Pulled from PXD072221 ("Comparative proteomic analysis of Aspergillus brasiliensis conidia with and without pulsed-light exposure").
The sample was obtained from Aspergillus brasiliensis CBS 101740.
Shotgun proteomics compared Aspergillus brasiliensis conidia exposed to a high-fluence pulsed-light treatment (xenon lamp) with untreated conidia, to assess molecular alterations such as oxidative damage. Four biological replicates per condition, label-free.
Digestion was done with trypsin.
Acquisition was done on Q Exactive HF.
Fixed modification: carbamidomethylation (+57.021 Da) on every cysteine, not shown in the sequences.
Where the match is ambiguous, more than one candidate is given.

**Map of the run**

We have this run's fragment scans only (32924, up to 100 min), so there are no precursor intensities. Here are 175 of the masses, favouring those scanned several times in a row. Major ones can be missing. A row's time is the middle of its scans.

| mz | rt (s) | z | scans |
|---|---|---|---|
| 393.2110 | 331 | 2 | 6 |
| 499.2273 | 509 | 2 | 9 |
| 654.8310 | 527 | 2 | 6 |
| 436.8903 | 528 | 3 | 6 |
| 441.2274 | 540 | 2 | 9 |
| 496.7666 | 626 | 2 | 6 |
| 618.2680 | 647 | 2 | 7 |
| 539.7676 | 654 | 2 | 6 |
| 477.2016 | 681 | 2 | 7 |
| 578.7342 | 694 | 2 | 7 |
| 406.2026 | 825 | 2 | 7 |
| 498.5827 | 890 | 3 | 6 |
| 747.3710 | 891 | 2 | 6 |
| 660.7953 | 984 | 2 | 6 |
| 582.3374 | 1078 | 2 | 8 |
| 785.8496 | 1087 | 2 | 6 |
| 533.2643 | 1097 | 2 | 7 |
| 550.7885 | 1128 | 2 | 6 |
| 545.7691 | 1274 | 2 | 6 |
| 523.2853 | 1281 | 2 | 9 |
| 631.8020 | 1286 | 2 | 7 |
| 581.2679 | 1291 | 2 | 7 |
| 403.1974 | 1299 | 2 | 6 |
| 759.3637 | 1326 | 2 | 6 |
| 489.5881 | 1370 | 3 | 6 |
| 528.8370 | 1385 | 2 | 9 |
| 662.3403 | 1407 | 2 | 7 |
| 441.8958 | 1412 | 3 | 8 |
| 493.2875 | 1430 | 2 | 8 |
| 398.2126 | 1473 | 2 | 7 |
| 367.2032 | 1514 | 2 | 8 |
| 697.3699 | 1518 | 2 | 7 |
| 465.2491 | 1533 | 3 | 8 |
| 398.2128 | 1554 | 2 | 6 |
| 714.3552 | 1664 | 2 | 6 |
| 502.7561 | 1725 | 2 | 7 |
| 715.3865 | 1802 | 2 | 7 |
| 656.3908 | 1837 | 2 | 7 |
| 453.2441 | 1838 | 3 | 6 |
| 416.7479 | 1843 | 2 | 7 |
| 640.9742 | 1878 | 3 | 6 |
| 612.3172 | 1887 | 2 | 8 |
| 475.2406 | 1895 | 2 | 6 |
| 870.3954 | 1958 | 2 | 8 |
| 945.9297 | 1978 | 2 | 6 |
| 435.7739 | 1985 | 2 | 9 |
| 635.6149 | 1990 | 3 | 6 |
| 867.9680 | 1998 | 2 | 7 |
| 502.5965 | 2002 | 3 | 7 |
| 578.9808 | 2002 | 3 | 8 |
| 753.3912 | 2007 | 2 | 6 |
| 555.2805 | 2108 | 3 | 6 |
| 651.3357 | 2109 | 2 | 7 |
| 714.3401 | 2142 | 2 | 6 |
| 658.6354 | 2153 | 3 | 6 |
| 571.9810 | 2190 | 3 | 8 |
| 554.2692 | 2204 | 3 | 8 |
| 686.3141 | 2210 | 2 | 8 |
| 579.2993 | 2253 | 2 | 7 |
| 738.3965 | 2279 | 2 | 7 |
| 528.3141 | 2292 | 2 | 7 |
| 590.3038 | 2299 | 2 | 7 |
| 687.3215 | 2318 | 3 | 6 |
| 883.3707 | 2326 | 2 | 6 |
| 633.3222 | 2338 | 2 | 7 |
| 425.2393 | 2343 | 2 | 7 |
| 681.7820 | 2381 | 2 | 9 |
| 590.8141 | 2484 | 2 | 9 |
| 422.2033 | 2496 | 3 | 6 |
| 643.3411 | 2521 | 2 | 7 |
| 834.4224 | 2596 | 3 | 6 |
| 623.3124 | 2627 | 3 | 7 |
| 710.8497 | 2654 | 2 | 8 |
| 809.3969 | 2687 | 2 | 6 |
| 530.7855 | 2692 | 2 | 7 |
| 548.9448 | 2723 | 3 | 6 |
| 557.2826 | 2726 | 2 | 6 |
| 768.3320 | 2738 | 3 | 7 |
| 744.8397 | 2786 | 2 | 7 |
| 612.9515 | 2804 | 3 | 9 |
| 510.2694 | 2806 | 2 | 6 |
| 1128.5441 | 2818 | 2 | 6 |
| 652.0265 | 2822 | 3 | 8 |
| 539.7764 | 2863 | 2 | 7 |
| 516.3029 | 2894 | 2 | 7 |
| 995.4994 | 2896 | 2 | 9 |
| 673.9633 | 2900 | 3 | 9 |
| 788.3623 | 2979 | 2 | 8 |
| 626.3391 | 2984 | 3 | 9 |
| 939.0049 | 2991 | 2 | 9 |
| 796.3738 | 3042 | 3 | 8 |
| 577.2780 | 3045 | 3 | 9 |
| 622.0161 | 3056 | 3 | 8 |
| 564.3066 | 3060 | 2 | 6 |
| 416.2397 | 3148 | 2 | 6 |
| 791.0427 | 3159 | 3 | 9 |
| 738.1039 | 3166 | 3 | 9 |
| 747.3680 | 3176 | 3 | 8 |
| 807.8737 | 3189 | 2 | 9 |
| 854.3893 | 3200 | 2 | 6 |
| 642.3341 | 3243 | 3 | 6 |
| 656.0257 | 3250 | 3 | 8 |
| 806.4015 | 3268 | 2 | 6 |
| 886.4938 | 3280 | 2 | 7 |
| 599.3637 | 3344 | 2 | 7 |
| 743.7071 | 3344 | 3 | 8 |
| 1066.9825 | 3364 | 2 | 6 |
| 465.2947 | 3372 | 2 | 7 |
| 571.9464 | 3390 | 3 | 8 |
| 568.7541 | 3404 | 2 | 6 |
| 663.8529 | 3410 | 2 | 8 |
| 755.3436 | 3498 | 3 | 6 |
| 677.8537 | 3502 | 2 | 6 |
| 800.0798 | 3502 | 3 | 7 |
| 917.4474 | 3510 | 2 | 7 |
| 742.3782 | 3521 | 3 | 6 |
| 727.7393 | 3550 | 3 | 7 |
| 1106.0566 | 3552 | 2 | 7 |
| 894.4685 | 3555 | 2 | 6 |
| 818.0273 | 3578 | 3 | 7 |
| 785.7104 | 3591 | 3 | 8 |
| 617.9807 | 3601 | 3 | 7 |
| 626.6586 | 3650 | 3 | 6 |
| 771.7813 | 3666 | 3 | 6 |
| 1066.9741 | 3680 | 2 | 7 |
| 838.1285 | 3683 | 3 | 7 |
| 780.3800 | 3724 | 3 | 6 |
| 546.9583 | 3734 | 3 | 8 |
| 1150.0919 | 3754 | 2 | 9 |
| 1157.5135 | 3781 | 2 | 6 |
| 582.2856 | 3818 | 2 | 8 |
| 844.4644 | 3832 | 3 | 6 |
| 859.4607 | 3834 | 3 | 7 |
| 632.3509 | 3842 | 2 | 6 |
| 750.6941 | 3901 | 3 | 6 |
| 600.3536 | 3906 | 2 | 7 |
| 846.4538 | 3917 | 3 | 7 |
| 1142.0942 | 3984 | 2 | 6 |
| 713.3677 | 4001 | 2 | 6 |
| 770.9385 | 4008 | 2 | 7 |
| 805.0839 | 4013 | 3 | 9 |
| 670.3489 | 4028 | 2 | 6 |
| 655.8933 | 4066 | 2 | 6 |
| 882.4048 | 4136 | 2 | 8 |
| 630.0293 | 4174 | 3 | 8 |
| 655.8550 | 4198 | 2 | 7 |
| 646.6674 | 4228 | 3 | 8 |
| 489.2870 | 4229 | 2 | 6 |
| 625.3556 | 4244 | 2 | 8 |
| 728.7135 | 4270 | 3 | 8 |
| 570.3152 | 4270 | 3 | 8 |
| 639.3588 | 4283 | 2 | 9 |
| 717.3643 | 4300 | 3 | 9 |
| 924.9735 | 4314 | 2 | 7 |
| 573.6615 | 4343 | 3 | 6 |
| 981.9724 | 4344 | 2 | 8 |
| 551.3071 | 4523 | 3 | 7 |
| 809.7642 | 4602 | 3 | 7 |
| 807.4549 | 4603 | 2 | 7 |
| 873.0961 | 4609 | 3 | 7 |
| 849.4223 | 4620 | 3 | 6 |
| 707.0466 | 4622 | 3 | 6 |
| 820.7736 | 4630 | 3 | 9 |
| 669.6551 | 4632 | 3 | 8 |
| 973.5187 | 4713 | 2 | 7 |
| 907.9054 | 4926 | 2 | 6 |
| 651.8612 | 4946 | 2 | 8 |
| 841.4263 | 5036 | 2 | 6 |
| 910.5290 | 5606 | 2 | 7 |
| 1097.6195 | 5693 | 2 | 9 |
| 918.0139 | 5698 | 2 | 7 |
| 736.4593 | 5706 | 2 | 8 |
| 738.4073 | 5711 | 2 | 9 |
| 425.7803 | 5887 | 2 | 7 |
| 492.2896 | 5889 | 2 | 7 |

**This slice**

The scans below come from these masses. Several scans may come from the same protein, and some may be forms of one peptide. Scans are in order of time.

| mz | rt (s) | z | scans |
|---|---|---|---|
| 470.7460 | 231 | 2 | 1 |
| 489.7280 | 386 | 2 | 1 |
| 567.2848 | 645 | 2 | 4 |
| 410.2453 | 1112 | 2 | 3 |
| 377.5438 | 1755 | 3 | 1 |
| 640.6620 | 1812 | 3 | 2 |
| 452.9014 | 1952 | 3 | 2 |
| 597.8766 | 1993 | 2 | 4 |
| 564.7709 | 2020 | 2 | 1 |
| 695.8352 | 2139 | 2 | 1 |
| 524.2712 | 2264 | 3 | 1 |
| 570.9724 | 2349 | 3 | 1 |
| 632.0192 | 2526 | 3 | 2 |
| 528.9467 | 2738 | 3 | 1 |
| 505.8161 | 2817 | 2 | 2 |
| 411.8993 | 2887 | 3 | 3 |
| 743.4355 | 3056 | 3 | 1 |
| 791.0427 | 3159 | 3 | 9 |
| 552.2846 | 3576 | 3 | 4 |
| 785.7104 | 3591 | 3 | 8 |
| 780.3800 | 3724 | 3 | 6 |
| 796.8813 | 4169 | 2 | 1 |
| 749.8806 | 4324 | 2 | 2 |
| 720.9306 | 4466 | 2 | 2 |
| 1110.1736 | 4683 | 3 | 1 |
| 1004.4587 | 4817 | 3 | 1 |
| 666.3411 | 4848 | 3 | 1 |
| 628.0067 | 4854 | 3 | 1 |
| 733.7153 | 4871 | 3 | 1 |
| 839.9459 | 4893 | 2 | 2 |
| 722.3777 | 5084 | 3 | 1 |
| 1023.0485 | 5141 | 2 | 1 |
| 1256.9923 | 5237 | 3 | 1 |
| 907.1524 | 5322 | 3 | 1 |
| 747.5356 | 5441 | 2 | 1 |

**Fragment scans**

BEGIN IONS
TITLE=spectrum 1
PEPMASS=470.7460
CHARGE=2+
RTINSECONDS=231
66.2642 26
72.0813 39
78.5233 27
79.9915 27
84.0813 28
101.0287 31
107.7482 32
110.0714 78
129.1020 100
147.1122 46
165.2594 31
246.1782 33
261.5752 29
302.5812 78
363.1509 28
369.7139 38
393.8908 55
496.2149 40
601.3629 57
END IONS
Shortlist:
- DSHGVAQVK (confidence 99%)
Source protein: Small ribosomal subunit protein uS15 N-terminal domain-containing protein (ASPBRDRAFT_195114, A0A1L9UL05)
Fragment ions:
72.0813,imm. V
84.0813,imm. K-NH3
110.0714,imm. H
129.1020,y1-H2O
147.1122,y1
246.1782,y2
369.7139,y7^2
496.2149,b5
601.3629,y6

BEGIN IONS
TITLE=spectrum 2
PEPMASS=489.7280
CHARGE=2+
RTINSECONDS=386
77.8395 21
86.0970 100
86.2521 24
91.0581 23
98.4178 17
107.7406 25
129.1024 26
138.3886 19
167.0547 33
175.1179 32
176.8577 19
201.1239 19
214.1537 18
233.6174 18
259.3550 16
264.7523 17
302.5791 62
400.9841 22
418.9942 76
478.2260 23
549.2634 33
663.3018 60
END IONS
Shortlist:
- SDINATSDR (confidence 90%)
Source protein: 26S proteasome regulatory subunit RPN1 (ASPBRDRAFT_128498, A0A1L9UFP5)
Fragment ions:
86.0970,imm. L/I
175.1179,y1
478.2260,y4
549.2634,y5
663.3018,y6

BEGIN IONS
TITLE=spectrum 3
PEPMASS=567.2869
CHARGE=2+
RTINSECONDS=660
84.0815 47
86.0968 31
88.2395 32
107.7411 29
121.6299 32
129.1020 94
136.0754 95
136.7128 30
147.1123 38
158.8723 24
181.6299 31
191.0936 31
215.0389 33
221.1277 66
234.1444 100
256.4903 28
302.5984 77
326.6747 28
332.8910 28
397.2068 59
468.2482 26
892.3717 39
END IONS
Shortlist:
- KNM(ox)ISFYSK (confidence 90%)
Source protein: NWD NACHT-NTPase N-terminal domain-containing protein (ASPBRDRAFT_105584, A0A1L9UEX8)
Fragment ions:
84.0815,imm. K-NH3
86.0968,imm. L/I
129.1020,y1-H2O
136.0754,imm. Y
147.1123,y1
234.1444,y2
397.2068,y3

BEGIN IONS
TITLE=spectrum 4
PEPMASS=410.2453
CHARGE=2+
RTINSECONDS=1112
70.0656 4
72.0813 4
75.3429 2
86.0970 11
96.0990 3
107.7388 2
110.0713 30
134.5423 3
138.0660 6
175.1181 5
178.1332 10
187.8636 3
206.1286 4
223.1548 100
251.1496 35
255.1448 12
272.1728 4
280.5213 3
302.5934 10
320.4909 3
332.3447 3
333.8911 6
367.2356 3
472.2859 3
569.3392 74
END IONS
Shortlist:
- HIPSIPR (confidence 95%)
Source protein: UTP--glucose-1-phosphate uridylyltransferase (ASPBRDRAFT_59659, A0A1L9U4G0)
Fragment ions:
70.0656,imm. P
86.0970,imm. L/I
110.0713,imm. H
175.1181,y1
223.1548,a2
251.1496,b2
255.1448,y2-NH3
272.1728,y2
472.2859,y4
569.3392,y5

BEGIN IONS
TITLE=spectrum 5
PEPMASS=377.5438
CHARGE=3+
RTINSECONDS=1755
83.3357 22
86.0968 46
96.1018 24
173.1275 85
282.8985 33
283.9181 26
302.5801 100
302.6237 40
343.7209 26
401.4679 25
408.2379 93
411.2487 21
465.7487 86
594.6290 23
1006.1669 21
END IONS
Shortlist:
- SLDEREILR (confidence 90%)
Source protein: Coatomer subunit delta (ASPBRDRAFT_39296, A0A1L9UR04)
Fragment ions:
86.0968,imm. L/I
173.1275,a2
343.7209,y5^2
408.2379,y6^2
465.7487,y7^2

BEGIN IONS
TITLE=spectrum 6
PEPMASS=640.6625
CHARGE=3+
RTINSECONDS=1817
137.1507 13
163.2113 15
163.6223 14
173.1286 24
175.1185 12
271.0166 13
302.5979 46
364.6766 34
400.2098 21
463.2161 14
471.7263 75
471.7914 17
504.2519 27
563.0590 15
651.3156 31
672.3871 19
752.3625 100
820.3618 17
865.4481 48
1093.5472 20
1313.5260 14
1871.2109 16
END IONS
Shortlist:
- KYQGHNVDIITFNQSR (confidence 99%)
Source protein: UTP--glucose-1-phosphate uridylyltransferase (ASPBRDRAFT_59659, A0A1L9U4G0)
Fragment ions:
175.1185,y1
364.6766,b6^2
463.2161,b8-NH3^2
471.7263,b8^2
504.2519,y4
651.3156,y5
752.3625,y6
865.4481,y7
1093.5472,y9

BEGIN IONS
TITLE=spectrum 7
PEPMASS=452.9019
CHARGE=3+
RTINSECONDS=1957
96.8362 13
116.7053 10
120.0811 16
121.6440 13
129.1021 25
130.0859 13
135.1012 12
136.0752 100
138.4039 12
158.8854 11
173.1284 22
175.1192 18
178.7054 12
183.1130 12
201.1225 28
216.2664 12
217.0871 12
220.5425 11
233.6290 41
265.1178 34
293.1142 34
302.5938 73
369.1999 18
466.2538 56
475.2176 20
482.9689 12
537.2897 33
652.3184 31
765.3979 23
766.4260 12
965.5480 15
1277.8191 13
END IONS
Shortlist:
- YEVTVIDAPGHR (confidence 99%)
Source protein: Elongation factor 1-alpha (ASPBRDRAFT_180763, A0A1L9UG37)
Fragment ions:
136.0752,imm. Y
173.1284,internal-VT-CO
175.1192,y1
183.1130,internal-VT-H2O
201.1225,internal-VT
233.6290,y4^2
265.1178,a2
293.1142,b2
369.1999,y3
466.2538,y4
475.2176,b4-H2O
537.2897,y5
652.3184,y6
765.3979,y7

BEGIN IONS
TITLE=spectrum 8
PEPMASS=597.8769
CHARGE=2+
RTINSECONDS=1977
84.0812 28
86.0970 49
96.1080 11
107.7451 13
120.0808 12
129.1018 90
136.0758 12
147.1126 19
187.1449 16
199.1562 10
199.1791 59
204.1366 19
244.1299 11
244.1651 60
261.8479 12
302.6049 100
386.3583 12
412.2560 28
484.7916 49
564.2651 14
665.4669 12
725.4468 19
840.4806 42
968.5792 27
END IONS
Shortlist:
- IIKDSLLPAPK (confidence 99%)
Source protein: UTP--glucose-1-phosphate uridylyltransferase (ASPBRDRAFT_59659, A0A1L9U4G0)
Fragment ions:
84.0812,imm. K-NH3
86.0970,imm. L/I
129.1018,y1-H2O
147.1126,y1
199.1791,a2
244.1299,internal-KD
244.1651,y2
412.2560,y4
484.7916,y9^2
840.4806,y8
968.5792,y9

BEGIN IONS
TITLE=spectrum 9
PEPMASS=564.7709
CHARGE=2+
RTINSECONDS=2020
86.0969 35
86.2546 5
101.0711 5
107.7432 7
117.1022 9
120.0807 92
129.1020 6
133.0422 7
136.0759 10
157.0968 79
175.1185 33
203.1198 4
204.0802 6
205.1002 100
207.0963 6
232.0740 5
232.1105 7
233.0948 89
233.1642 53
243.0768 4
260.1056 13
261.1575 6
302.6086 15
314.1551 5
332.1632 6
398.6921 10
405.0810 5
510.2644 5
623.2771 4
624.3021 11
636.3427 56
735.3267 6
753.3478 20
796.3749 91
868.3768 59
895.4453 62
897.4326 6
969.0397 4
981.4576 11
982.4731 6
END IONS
Shortlist:
- FLDENTYAR (confidence 99%)
Source protein: 26S proteasome regulatory subunit RPN1 (ASPBRDRAFT_128498, A0A1L9UFP5)
Fragment ions:
86.0969,imm. L/I
120.0807,imm. F
136.0759,imm. Y
175.1185,y1
233.1642,a2
261.1575,b2
510.2644,y4
624.3021,y5
735.3267,y6-H2O
753.3478,y6
868.3768,y7
981.4576,y8

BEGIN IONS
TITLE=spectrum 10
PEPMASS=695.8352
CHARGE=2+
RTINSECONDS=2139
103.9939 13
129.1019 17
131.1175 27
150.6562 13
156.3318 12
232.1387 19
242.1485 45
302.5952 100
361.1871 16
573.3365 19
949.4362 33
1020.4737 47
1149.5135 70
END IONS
Shortlist:
- IQEACTDVLEGR (confidence 99%)
Source protein: Enoyl reductase (ER) domain-containing protein (ASPBRDRAFT_28578, A0A1L9UNP7)
Fragment ions:
232.1387,y2
242.1485,b2
573.3365,y5
949.4362,y8
1020.4737,y9
1149.5135,y10

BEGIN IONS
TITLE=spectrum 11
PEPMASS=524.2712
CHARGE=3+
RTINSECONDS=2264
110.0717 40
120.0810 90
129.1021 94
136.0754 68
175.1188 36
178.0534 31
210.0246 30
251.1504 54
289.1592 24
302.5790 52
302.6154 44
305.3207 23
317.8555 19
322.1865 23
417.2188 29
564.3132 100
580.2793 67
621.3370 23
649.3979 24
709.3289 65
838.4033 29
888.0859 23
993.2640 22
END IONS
Shortlist:
- HLALEIGQEYQNR (confidence 99%)
Source protein: 26S proteasome regulatory subunit RPN1 (ASPBRDRAFT_128498, A0A1L9UFP5)
Fragment ions:
110.0717,imm. H
136.0754,imm. Y
175.1188,y1
251.1504,b2
289.1592,y2
322.1865,b3
417.2188,y3
564.3132,b5
580.2793,y4
709.3289,y5

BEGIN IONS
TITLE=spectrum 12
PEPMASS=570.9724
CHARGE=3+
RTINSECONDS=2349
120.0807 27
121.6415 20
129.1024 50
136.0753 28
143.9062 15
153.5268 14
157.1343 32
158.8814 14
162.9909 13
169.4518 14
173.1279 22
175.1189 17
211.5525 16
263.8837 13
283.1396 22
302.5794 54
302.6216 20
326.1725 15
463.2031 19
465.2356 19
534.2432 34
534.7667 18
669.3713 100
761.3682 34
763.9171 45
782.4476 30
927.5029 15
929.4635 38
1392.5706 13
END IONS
Shortlist:
- RIVNADIPANLAQCR (confidence 90%)
Source protein: Clp R domain-containing protein (ASPBRDRAFT_442369, A0A1L9URA5)
Fragment ions:
175.1189,y1
283.1396,internal-PAN
326.1725,internal-DIP
463.2031,y3
465.2356,y8^2
534.2432,y4
669.3713,b6
761.3682,y6
782.4476,b7
929.4635,y8

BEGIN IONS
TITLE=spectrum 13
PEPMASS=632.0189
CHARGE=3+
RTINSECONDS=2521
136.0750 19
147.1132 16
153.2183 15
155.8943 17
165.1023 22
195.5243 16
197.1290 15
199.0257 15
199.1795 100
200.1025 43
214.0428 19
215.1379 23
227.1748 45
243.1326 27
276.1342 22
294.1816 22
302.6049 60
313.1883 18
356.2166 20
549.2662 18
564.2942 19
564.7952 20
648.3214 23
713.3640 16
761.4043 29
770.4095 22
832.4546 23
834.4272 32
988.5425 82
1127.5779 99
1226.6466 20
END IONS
Shortlist:
- LLEIAQVPKEHVNEFK (confidence 90%)
Source protein: UTP--glucose-1-phosphate uridylyltransferase (ASPBRDRAFT_59659, A0A1L9U4G0)
Fragment ions:
147.1132,y1
197.1290,internal-VP
199.1795,a2
200.1025,internal-AQ
215.1379,internal-LE-CO
227.1748,b2
243.1326,internal-LE
294.1816,y2
313.1883,internal-IAQ
356.2166,b3
564.2942,y9^2
564.7952,y9^2 isotope
761.4043,y13-NH3^2
1127.5779,y9
1226.6466,y10

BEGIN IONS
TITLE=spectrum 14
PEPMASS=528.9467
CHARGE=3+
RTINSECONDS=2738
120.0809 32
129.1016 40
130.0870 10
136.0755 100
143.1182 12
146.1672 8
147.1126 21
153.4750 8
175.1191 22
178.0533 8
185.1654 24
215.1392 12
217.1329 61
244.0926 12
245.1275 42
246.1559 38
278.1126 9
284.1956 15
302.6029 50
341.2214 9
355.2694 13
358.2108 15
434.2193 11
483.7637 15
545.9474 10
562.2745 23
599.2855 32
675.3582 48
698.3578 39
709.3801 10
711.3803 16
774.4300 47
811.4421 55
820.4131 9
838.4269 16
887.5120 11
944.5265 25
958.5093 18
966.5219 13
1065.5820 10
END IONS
Shortlist:
- YNEIVKETSNFIK (confidence 99%)
Source protein: Elongation factor 1-alpha (ASPBRDRAFT_180763, A0A1L9UG37)
Fragment ions:
120.0809,imm. F
129.1016,y1-H2O
130.0870,y1-NH3
136.0755,imm. Y
147.1126,y1
278.1126,b2
483.7637,y8^2
709.3801,y6
711.3803,y12^2
820.4131,y7-H2O
838.4269,y7
966.5219,y8
1065.5820,y9
Another precursor seems to contribute: IGIVIQCVR (2+, m/z 529.31): y1 175.1191, b3 284.1956, y3 434.2193, y4 562.2745, y5 675.3582, y6 774.4300, y7 887.5120, y8 944.5265

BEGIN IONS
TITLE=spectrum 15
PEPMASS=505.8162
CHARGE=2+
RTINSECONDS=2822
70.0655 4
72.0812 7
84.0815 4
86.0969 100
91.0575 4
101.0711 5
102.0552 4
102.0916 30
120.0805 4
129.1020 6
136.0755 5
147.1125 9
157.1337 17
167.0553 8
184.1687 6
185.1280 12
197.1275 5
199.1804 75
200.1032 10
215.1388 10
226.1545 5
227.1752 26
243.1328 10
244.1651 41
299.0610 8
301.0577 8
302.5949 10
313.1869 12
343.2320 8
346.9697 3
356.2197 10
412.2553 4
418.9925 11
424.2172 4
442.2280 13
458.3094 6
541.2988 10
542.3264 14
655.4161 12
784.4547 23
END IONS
Against scan 13, the neutral mass is about 883.42 Da lighter. Shared peaks include that scan's b2, b3 and y1. Moved by the same mass: scan 13's y9 to 244.1651 (y2 here), y10 to 343.2320 (y3 here).
Shortlist:
- LLEIAQVPK (confidence 99%)
Source protein: UTP--glucose-1-phosphate uridylyltransferase (ASPBRDRAFT_59659, A0A1L9U4G0)
Fragment ions:
70.0655,imm. P
72.0812,imm. V
84.0815,imm. K-NH3
86.0969,imm. L/I
101.0711,imm. Q
102.0552,imm. E
129.1020,y1-H2O
147.1125,y1
157.1337,internal-IA-CO
185.1280,internal-IA
197.1275,internal-VP
199.1804,a2
200.1032,internal-AQ
215.1388,internal-LE-CO
226.1545,y2-H2O
227.1752,b2
243.1328,internal-LE
244.1651,y2
313.1869,internal-IAQ
343.2320,y3
356.2197,b3
412.2553,internal-IAQV
442.2280,internal-EIAQ
542.3264,y5
655.4161,y6
784.4547,y7

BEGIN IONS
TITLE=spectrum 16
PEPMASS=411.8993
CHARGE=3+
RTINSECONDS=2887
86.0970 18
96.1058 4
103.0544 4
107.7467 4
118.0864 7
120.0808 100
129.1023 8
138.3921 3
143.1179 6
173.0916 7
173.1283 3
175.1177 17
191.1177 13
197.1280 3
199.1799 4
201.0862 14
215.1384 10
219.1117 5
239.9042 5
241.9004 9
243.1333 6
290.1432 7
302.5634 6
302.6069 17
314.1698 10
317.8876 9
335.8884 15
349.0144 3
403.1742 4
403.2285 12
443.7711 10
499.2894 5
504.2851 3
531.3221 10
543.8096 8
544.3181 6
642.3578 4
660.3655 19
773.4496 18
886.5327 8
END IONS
Shortlist:
- FAELLEKIDR (confidence 99%)
Source protein: Elongation factor 1-alpha (ASPBRDRAFT_180763, A0A1L9UG37)
Fragment ions:
86.0970,imm. L/I
120.0808,imm. F
173.0916,internal-AE-CO
175.1177,y1
191.1177,a2
201.0862,internal-AE
215.1384,internal-EL-CO
219.1117,b2
243.1333,internal-EL
290.1432,y2
314.1698,internal-AEL
403.2285,y3
443.7711,y7^2
499.2894,y8-H2O^2
531.3221,y4
543.8096,y9^2
642.3578,y5-H2O
660.3655,y5
773.4496,y6
886.5327,y7

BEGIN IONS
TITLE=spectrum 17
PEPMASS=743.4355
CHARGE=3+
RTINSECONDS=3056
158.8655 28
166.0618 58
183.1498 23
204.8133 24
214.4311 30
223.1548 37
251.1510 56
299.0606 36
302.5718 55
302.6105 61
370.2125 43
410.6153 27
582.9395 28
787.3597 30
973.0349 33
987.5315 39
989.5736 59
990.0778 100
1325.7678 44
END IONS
Shortlist: no peptide assigned

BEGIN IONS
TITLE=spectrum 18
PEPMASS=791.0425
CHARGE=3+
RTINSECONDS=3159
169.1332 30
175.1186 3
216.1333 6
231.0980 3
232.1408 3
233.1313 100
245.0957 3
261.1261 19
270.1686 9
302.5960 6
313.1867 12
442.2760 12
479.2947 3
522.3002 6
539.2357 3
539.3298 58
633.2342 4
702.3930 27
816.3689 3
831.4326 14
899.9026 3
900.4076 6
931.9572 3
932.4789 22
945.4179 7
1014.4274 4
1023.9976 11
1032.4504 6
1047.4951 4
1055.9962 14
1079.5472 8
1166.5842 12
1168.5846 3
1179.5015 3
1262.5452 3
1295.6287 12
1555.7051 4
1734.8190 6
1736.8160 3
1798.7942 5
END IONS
Shortlist:
- M(ox)IPSKPM(ox)CVESFTEYPPLGR (confidence 99%)
Source protein: Elongation factor 1-alpha (ASPBRDRAFT_180763, A0A1L9UG37)
Fragment ions:
175.1186,y1
216.1333,internal-SK
231.0980,internal-TE
232.1408,y2
233.1313,a2
245.0957,internal-PM(ox)
261.1261,b2
270.1686,y5^2
313.1867,internal-PSK
442.2760,y4
522.3002,y5-NH3
539.3298,y5
633.2342,internal-PM(ox)CVE
702.3930,y6
831.4326,y7
899.9026,y15^2
900.4076,y15^2 isotope
932.4789,y8
1023.9976,y18-CH4SO^2
1047.4951,y18-NH3^2
1055.9962,y18^2
1079.5472,y9
1166.5842,y10
1295.6287,y11
1734.8190,y15-CH4SO
1798.7942,y15

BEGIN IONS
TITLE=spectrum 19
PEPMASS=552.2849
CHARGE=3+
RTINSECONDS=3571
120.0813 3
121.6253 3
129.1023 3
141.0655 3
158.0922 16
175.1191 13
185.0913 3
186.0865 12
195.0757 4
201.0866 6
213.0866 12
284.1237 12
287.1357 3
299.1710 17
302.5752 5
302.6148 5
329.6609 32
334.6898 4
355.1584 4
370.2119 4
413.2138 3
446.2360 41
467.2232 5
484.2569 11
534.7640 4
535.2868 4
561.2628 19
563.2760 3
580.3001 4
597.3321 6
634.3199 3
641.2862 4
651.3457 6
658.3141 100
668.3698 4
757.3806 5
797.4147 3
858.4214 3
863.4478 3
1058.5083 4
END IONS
Shortlist:
- NALNALAETVPDAAER (confidence 99%)
Source protein: UTP--glucose-1-phosphate uridylyltransferase (ASPBRDRAFT_59659, A0A1L9U4G0)
Fragment ions:
158.0922,a2
175.1191,y1
185.0913,internal-PD-CO
186.0865,b2
201.0866,internal-AE
213.0866,internal-PD
284.1237,internal-PDA
287.1357,y2-NH3
299.1710,b3
329.6609,y6^2
355.1584,internal-PDAA
413.2138,b4
446.2360,y4
467.2232,b5-NH3
484.2569,b5
561.2628,y5
597.3321,b6
641.2862,y6-NH3
651.3457,b7-NH3
658.3141,y6
668.3698,b7
757.3806,y7
797.4147,b8
858.4214,y8
1058.5083,y10

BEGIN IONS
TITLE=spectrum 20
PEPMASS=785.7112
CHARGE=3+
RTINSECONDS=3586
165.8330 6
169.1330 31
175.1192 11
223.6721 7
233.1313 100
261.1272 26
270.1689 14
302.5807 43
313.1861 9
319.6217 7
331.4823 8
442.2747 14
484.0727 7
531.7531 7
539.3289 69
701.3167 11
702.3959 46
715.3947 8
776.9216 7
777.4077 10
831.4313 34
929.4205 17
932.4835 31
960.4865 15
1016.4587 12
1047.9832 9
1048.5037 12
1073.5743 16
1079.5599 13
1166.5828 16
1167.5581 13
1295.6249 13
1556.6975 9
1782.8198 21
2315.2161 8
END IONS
Compared with scan 18, this peptide measures about 15.99 Da lighter. Recurring here: that scan's y5, y5^2, y6, y7, y8, y9, y10 and y11. Moved by the same mass: scan 18's y15 to 1782.8198.
Shortlist:
- M(ox)IPSKPMCVESFTEYPPLGR (confidence 98%)
Source protein: Elongation factor 1-alpha (ASPBRDRAFT_180763, A0A1L9UG37)
Fragment ions:
175.1192,y1
233.1313,a2
261.1272,b2
270.1689,y5^2
313.1861,internal-PSK
442.2747,y4
539.3289,y5
702.3959,y6
831.4313,y7
932.4835,y8
1079.5599,y9
1166.5828,y10
1295.6249,y11
1782.8198,y15

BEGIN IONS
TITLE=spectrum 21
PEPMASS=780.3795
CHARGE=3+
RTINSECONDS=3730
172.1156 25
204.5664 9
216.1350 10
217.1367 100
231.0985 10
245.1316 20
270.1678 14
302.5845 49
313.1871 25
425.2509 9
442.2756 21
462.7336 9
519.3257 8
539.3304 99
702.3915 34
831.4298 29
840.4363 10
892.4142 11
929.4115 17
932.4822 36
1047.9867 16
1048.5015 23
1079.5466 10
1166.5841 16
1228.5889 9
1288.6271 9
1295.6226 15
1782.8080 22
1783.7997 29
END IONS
Against scan 20, this peptide measures about 16.00 Da lighter. Recurring here: scan 20's y5^2, y6, y7, y8, y9, y10, y11 and y15. Moved by the same mass: that scan's b2 to 245.1316.
Shortlist:
- MIPSKPMCVESFTEYPPLGR (confidence 99%)
Source protein: Elongation factor 1-alpha (ASPBRDRAFT_180763, A0A1L9UG37)
Fragment ions:
216.1350,internal-SK
217.1367,a2
231.0985,internal-TE
245.1316,b2
270.1678,y5^2
313.1871,internal-PSK
425.2509,y4-NH3
442.2756,y4
539.3304,y5
702.3915,y6
831.4298,y7
932.4822,y8
1047.9867,y18^2
1079.5466,y9
1166.5841,y10
1295.6226,y11
1782.8080,y15
1783.7997,y15 isotope

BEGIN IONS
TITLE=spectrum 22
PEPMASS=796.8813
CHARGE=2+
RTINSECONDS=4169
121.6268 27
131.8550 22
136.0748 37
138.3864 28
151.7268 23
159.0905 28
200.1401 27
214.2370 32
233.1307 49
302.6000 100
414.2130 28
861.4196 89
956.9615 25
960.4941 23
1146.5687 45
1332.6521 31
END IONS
Shortlist:
- M(ox)LGEWVGLCQLDR (confidence 90%)
Source protein: 40S ribosomal protein S12 (ASPBRDRAFT_197296, A0A1L9UG09)
Fragment ions:
159.0905,imm. W
233.1307,a2
861.4196,y7
960.4941,y8
1146.5687,y9
1332.6521,y11

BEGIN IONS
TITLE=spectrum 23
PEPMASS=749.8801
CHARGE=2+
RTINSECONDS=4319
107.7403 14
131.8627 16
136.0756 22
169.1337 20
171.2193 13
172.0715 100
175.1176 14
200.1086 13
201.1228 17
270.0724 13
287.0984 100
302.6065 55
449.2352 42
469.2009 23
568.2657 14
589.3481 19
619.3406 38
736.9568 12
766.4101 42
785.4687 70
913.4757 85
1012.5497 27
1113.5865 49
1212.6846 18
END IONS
Shortlist:
- NGDVTVFFGLSGTGK (confidence 99%)
Source protein: Phosphoenolpyruvate carboxykinase (ATP) (ASPBRDRAFT_166695, A0A1L9V113)
Fragment ions:
172.0715,b2
201.1228,internal-VT
270.0724,b3-NH3
287.0984,b3
449.2352,y5
469.2009,b5-H2O
568.2657,b6-H2O
619.3406,y7
766.4101,y8
913.4757,y9
1012.5497,y10
1113.5865,y11

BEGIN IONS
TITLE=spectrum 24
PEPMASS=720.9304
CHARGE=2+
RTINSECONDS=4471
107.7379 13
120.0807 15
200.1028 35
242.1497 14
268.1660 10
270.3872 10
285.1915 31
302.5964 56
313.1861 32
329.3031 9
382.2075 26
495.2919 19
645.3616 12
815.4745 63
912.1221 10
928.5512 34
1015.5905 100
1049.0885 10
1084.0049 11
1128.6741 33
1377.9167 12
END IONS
Shortlist:
- AGALLSIGILNSGVR (confidence 90%)
Source protein: 26S proteasome regulatory subunit RPN1 (ASPBRDRAFT_128498, A0A1L9UFP5)
Fragment ions:
200.1028,b3
242.1497,internal-GAL
285.1915,a4
313.1861,b4
495.2919,b6-H2O
645.3616,y6
815.4745,y8
928.5512,y9
1015.5905,y10
1128.6741,y11

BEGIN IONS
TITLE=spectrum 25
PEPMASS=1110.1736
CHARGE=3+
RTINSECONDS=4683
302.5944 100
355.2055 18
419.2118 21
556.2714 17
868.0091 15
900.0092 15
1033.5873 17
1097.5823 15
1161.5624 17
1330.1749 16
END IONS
Shortlist:
- M(ox)AGTEDGVTEPQATFSSCFAQPFLALHPM(ox)R (confidence 60%)
Source protein: Phosphoenolpyruvate carboxykinase (ATP) (ASPBRDRAFT_166695, A0A1L9V113), if the peptide is right
Fragment ions:
419.2118,y3
556.2714,y4
1033.5873,y9-CH4SO
1097.5823,y9
1161.5624,y20^2

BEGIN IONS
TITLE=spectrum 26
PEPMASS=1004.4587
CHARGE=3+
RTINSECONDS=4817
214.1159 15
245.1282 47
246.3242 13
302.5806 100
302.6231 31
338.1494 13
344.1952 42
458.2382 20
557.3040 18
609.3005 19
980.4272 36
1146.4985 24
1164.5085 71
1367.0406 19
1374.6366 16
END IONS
Shortlist:
- NVPFVPISGFNGDNM(ox)LEPSPNCPW(ox)YK (confidence 35%)
Source protein: Elongation factor 1-alpha (ASPBRDRAFT_180763, A0A1L9UG37), if the peptide is right
Fragment ions:
214.1159,b2
245.1282,internal-PF
344.1952,internal-VPF
458.2382,b4
557.3040,b5
609.3005,y4
980.4272,y7
1146.4985,y9-H2O
1164.5085,y9

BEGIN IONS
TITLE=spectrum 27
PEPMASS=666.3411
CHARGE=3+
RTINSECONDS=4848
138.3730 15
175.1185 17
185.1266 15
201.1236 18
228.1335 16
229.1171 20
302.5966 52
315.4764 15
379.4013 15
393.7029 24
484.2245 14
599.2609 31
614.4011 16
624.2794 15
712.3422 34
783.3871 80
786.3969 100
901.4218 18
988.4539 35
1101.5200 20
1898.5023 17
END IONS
Shortlist:
- IDSDPALALLSDPDNLEAK (confidence 90%)
Source protein: 26S proteasome regulatory subunit RPN1 (ASPBRDRAFT_128498, A0A1L9UFP5)
Fragment ions:
185.1266,internal-AL
201.1236,a2
228.1335,internal-NL
229.1171,b2
393.7029,y7^2
599.2609,b6
712.3422,b7
783.3871,b8
786.3969,y7
901.4218,y8
988.4539,y9

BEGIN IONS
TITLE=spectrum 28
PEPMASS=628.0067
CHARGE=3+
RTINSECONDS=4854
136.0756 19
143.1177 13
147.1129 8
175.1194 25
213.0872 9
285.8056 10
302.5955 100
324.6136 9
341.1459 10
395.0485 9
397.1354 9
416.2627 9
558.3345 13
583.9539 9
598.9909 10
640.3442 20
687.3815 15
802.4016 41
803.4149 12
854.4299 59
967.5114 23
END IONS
Shortlist:
- RLPDSAVDLIDEAAAAVR (confidence 90%)
Source protein: Clp R domain-containing protein (ASPBRDRAFT_442369, A0A1L9URA5)
Fragment ions:
175.1194,y1
213.0872,internal-PD
416.2627,y4
558.3345,y6
640.3442,b6
687.3815,y7
802.4016,y8
854.4299,b8
967.5114,b9

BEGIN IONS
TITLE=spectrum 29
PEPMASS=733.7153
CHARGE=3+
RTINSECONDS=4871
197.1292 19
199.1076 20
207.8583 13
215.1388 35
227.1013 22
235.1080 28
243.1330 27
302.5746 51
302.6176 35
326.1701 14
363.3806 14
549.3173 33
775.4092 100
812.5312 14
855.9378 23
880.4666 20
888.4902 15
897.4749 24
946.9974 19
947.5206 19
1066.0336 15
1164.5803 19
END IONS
Shortlist:
- ELVM(ox)GALRDYFLPEFLNR (confidence 90%)
Source protein: Clp R domain-containing protein (ASPBRDRAFT_442369, A0A1L9URA5)
Fragment ions:
199.1076,internal-PE-CO
215.1388,a2
227.1013,internal-PE
243.1330,b2
549.3173,y4
775.4092,y6
855.9378,y14^2
888.4902,y7
946.9974,b16-H2O^2
1164.5803,b10

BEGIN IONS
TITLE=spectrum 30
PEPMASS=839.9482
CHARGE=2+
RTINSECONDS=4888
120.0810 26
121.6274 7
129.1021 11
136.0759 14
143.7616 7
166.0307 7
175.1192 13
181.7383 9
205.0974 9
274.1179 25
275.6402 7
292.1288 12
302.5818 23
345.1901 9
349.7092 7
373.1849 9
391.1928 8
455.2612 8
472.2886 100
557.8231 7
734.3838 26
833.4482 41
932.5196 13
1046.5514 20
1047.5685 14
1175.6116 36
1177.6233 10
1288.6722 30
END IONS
Shortlist:
- FGSVLENVVFDPISR (confidence 90%)
Source protein: Phosphoenolpyruvate carboxykinase (ATP) (ASPBRDRAFT_166695, A0A1L9V113)
Fragment ions:
120.0810,imm. F
175.1192,y1
205.0974,b2
274.1179,b3-H2O
292.1288,b3
373.1849,b4-H2O
391.1928,b4
455.2612,y4-NH3
472.2886,y4
734.3838,y6
833.4482,y7
932.5196,y8
1046.5514,y9
1175.6116,y10
1288.6722,y11

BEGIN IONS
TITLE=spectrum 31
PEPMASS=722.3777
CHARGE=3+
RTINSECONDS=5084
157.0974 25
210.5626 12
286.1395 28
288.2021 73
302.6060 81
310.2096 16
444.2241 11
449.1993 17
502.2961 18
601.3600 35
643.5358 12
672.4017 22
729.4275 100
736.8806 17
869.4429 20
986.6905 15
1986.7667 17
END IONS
Shortlist:
- GVEYIFLSNADNLGAVVDLR (confidence 90%)
Source protein: UTP--glucose-1-phosphate uridylyltransferase (ASPBRDRAFT_59659, A0A1L9U4G0)
Fragment ions:
157.0974,b2
286.1395,b3
288.2021,y2
449.1993,b4
502.2961,y4
601.3600,y5
672.4017,y6
729.4275,y7

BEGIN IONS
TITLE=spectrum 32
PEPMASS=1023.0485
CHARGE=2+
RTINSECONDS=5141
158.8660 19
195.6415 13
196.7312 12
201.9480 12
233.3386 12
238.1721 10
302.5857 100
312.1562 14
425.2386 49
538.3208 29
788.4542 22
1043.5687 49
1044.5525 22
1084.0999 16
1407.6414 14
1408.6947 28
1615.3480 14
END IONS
Shortlist:
- (ac)-ATPLLVSYDPASPSSGLSLK (confidence 90%)
Source protein: Histidine biosynthesis trifunctional protein (ASPBRDRAFT_27361, A0A1L9URY9)
Fragment ions:
312.1562,b3
425.2386,b4
538.3208,b5
788.4542,y8
1043.5687,y11
1408.6947,y14

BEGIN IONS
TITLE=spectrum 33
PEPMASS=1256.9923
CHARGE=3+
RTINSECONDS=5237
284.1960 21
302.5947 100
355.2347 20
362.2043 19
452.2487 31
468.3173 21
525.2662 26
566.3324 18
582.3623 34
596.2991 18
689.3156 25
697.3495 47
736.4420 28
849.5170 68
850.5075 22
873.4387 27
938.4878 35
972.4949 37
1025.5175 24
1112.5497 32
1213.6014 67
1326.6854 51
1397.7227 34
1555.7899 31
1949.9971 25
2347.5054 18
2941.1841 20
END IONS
Shortlist:
- VAIIANPAVPALYEDALVYETGTAITSSGALTAYSGAK (confidence 90%)
Source protein: Phosphoenolpyruvate carboxykinase (ATP) (ASPBRDRAFT_166695, A0A1L9V113)
Fragment ions:
284.1960,b3
362.2043,y4
468.3173,b5
525.2662,y5
582.3623,b6
596.2991,y6
689.3156,internal-PALYED
697.3495,y7
849.5170,b9
938.4878,y10
1025.5175,y11
1112.5497,y12
1213.6014,y13
1326.6854,y14
1397.7227,y15
1555.7899,y17

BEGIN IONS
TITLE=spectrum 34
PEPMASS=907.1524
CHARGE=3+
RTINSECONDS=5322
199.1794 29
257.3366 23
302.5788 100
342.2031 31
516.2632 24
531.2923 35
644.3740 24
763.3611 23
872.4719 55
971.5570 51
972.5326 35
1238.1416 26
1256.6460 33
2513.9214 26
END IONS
Shortlist:
- LLDVYVDATAITSTGDLVDILNAGAAK (confidence 60%)
Source protein: Histidine biosynthesis trifunctional protein (ASPBRDRAFT_27361, A0A1L9URY9), if the peptide is right
Fragment ions:
199.1794,a2
342.2031,b3
531.2923,y6
644.3740,y7
872.4719,y9
971.5570,y10
1238.1416,y25-H2O^2

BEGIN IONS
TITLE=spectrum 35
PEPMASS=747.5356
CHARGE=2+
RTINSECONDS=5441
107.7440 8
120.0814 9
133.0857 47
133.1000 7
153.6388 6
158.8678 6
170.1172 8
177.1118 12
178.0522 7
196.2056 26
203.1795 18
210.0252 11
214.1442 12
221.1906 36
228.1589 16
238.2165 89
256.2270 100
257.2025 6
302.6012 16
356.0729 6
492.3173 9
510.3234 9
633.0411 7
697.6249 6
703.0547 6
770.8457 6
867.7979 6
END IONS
Shortlist: unknown

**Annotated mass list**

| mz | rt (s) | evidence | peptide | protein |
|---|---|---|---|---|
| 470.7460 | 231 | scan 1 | DSHGVAQVK | Small ribosomal subunit protein uS15 N-terminal domain-containing protein (A0A1L9UL05) |
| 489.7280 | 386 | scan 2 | SDINATSDR | 26S proteasome regulatory subunit RPN1 (A0A1L9UFP5) |
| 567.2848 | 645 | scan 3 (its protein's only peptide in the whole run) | KNM(ox)ISFYSK | NWD NACHT-NTPase N-terminal domain-containing protein (A0A1L9UEX8) (rests on one peptide) |
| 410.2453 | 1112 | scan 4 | HIPSIPR | UTP--glucose-1-phosphate uridylyltransferase (A0A1L9U4G0) |
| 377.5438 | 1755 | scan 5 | SLDEREILR | Coatomer subunit delta (A0A1L9UR04) |
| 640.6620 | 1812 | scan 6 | KYQGHNVDIITFNQSR | UTP--glucose-1-phosphate uridylyltransferase (A0A1L9U4G0) |
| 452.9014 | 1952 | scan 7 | YEVTVIDAPGHR | Elongation factor 1-alpha (A0A1L9UG37) |
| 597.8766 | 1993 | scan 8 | IIKDSLLPAPK | UTP--glucose-1-phosphate uridylyltransferase (A0A1L9U4G0) |
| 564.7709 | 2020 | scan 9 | FLDENTYAR | 26S proteasome regulatory subunit RPN1 (A0A1L9UFP5) |
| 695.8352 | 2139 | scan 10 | IQEACTDVLEGR | Enoyl reductase (ER) domain-containing protein (A0A1L9UNP7) |
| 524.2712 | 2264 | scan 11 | HLALEIGQEYQNR | 26S proteasome regulatory subunit RPN1 (A0A1L9UFP5) |
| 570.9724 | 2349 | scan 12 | RIVNADIPANLAQCR | Clp R domain-containing protein (A0A1L9URA5) |
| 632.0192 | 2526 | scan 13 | LLEIAQVPKEHVNEFK | UTP--glucose-1-phosphate uridylyltransferase (A0A1L9U4G0) |
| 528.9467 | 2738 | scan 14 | YNEIVKETSNFIK | Elongation factor 1-alpha (A0A1L9UG37) |
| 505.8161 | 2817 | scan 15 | LLEIAQVPK | UTP--glucose-1-phosphate uridylyltransferase (A0A1L9U4G0) |
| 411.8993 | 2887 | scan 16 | FAELLEKIDR | Elongation factor 1-alpha (A0A1L9UG37) |
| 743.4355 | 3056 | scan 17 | no label | - |
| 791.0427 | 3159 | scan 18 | M(ox)IPSKPM(ox)CVESFTEYPPLGR | Elongation factor 1-alpha (A0A1L9UG37) |
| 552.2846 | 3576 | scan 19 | NALNALAETVPDAAER | UTP--glucose-1-phosphate uridylyltransferase (A0A1L9U4G0) |
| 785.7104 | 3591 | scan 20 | M(ox)IPSKPMCVESFTEYPPLGR | Elongation factor 1-alpha (A0A1L9UG37) |
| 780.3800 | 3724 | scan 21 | MIPSKPMCVESFTEYPPLGR | Elongation factor 1-alpha (A0A1L9UG37) |
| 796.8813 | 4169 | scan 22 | M(ox)LGEWVGLCQLDR | 40S ribosomal protein S12 (A0A1L9UG09) |
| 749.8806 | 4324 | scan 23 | NGDVTVFFGLSGTGK | Phosphoenolpyruvate carboxykinase (ATP) (A0A1L9V113) |
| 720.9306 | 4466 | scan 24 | AGALLSIGILNSGVR | 26S proteasome regulatory subunit RPN1 (A0A1L9UFP5) |
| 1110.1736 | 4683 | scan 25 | M(ox)AGTEDGVTEPQATFSSCFAQPFLALHPM(ox)R (uncertain) | Phosphoenolpyruvate carboxykinase (ATP) (A0A1L9V113), if the peptide is right |
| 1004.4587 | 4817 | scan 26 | NVPFVPISGFNGDNM(ox)LEPSPNCPW(ox)YK (only a guess) | Elongation factor 1-alpha (A0A1L9UG37), if the peptide is right |
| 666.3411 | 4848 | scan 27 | IDSDPALALLSDPDNLEAK | 26S proteasome regulatory subunit RPN1 (A0A1L9UFP5) |
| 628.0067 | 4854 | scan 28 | RLPDSAVDLIDEAAAAVR | Clp R domain-containing protein (A0A1L9URA5) |
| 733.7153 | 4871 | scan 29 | ELVM(ox)GALRDYFLPEFLNR | Clp R domain-containing protein (A0A1L9URA5) |
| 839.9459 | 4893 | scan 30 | FGSVLENVVFDPISR | Phosphoenolpyruvate carboxykinase (ATP) (A0A1L9V113) |
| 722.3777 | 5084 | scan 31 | GVEYIFLSNADNLGAVVDLR | UTP--glucose-1-phosphate uridylyltransferase (A0A1L9U4G0) |
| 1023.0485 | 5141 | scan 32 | (ac)-ATPLLVSYDPASPSSGLSLK | Histidine biosynthesis trifunctional protein (A0A1L9URY9) |
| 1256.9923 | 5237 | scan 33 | VAIIANPAVPALYEDALVYETGTAITSSGALTAYSGAK | Phosphoenolpyruvate carboxykinase (ATP) (A0A1L9V113) |
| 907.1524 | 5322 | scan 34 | LLDVYVDATAITSTGDLVDILNAGAAK (uncertain) | Histidine biosynthesis trifunctional protein (A0A1L9URY9), if the peptide is right |
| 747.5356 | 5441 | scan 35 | no label | - |

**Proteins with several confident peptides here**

- Scans 2, 9, 11, 24 and 27: 5 peptides of 26S proteasome regulatory subunit RPN1 (ASPBRDRAFT_128498, A0A1L9UFP5). These scans cover residues 178-190, 236-244, 296-304 and 458-491 of its 914 residues.
- Scans 4, 6, 8, 13, 15, 19 and 31: 7 peptides of UTP--glucose-1-phosphate uridylyltransferase (ASPBRDRAFT_59659, A0A1L9U4G0). These scans cover residues 50-65, 192-207, 211-221, 255-274, 312-327 and 458-464 of its 521 residues.
- Scans 7, 14, 16, 18, 20 and 21: 4 peptides of Elongation factor 1-alpha (ASPBRDRAFT_180763, A0A1L9UG37). These scans cover residues 86-97, 166-178, 371-380 and 403-422 of its 460 residues. Scan 26 may belong here too.
- Scans 12, 28 and 29: 3 peptides of Clp R domain-containing protein (ASPBRDRAFT_442369, A0A1L9URA5). These scans cover residues 243-257, 407-424 and 774-791 of its 929 residues.
- Scans 23, 30 and 33: 3 peptides of Phosphoenolpyruvate carboxykinase (ATP) (ASPBRDRAFT_166695, A0A1L9V113). These scans cover residues 84-121, 294-308 and 360-374 of its 600 residues. Scan 25 may belong here too.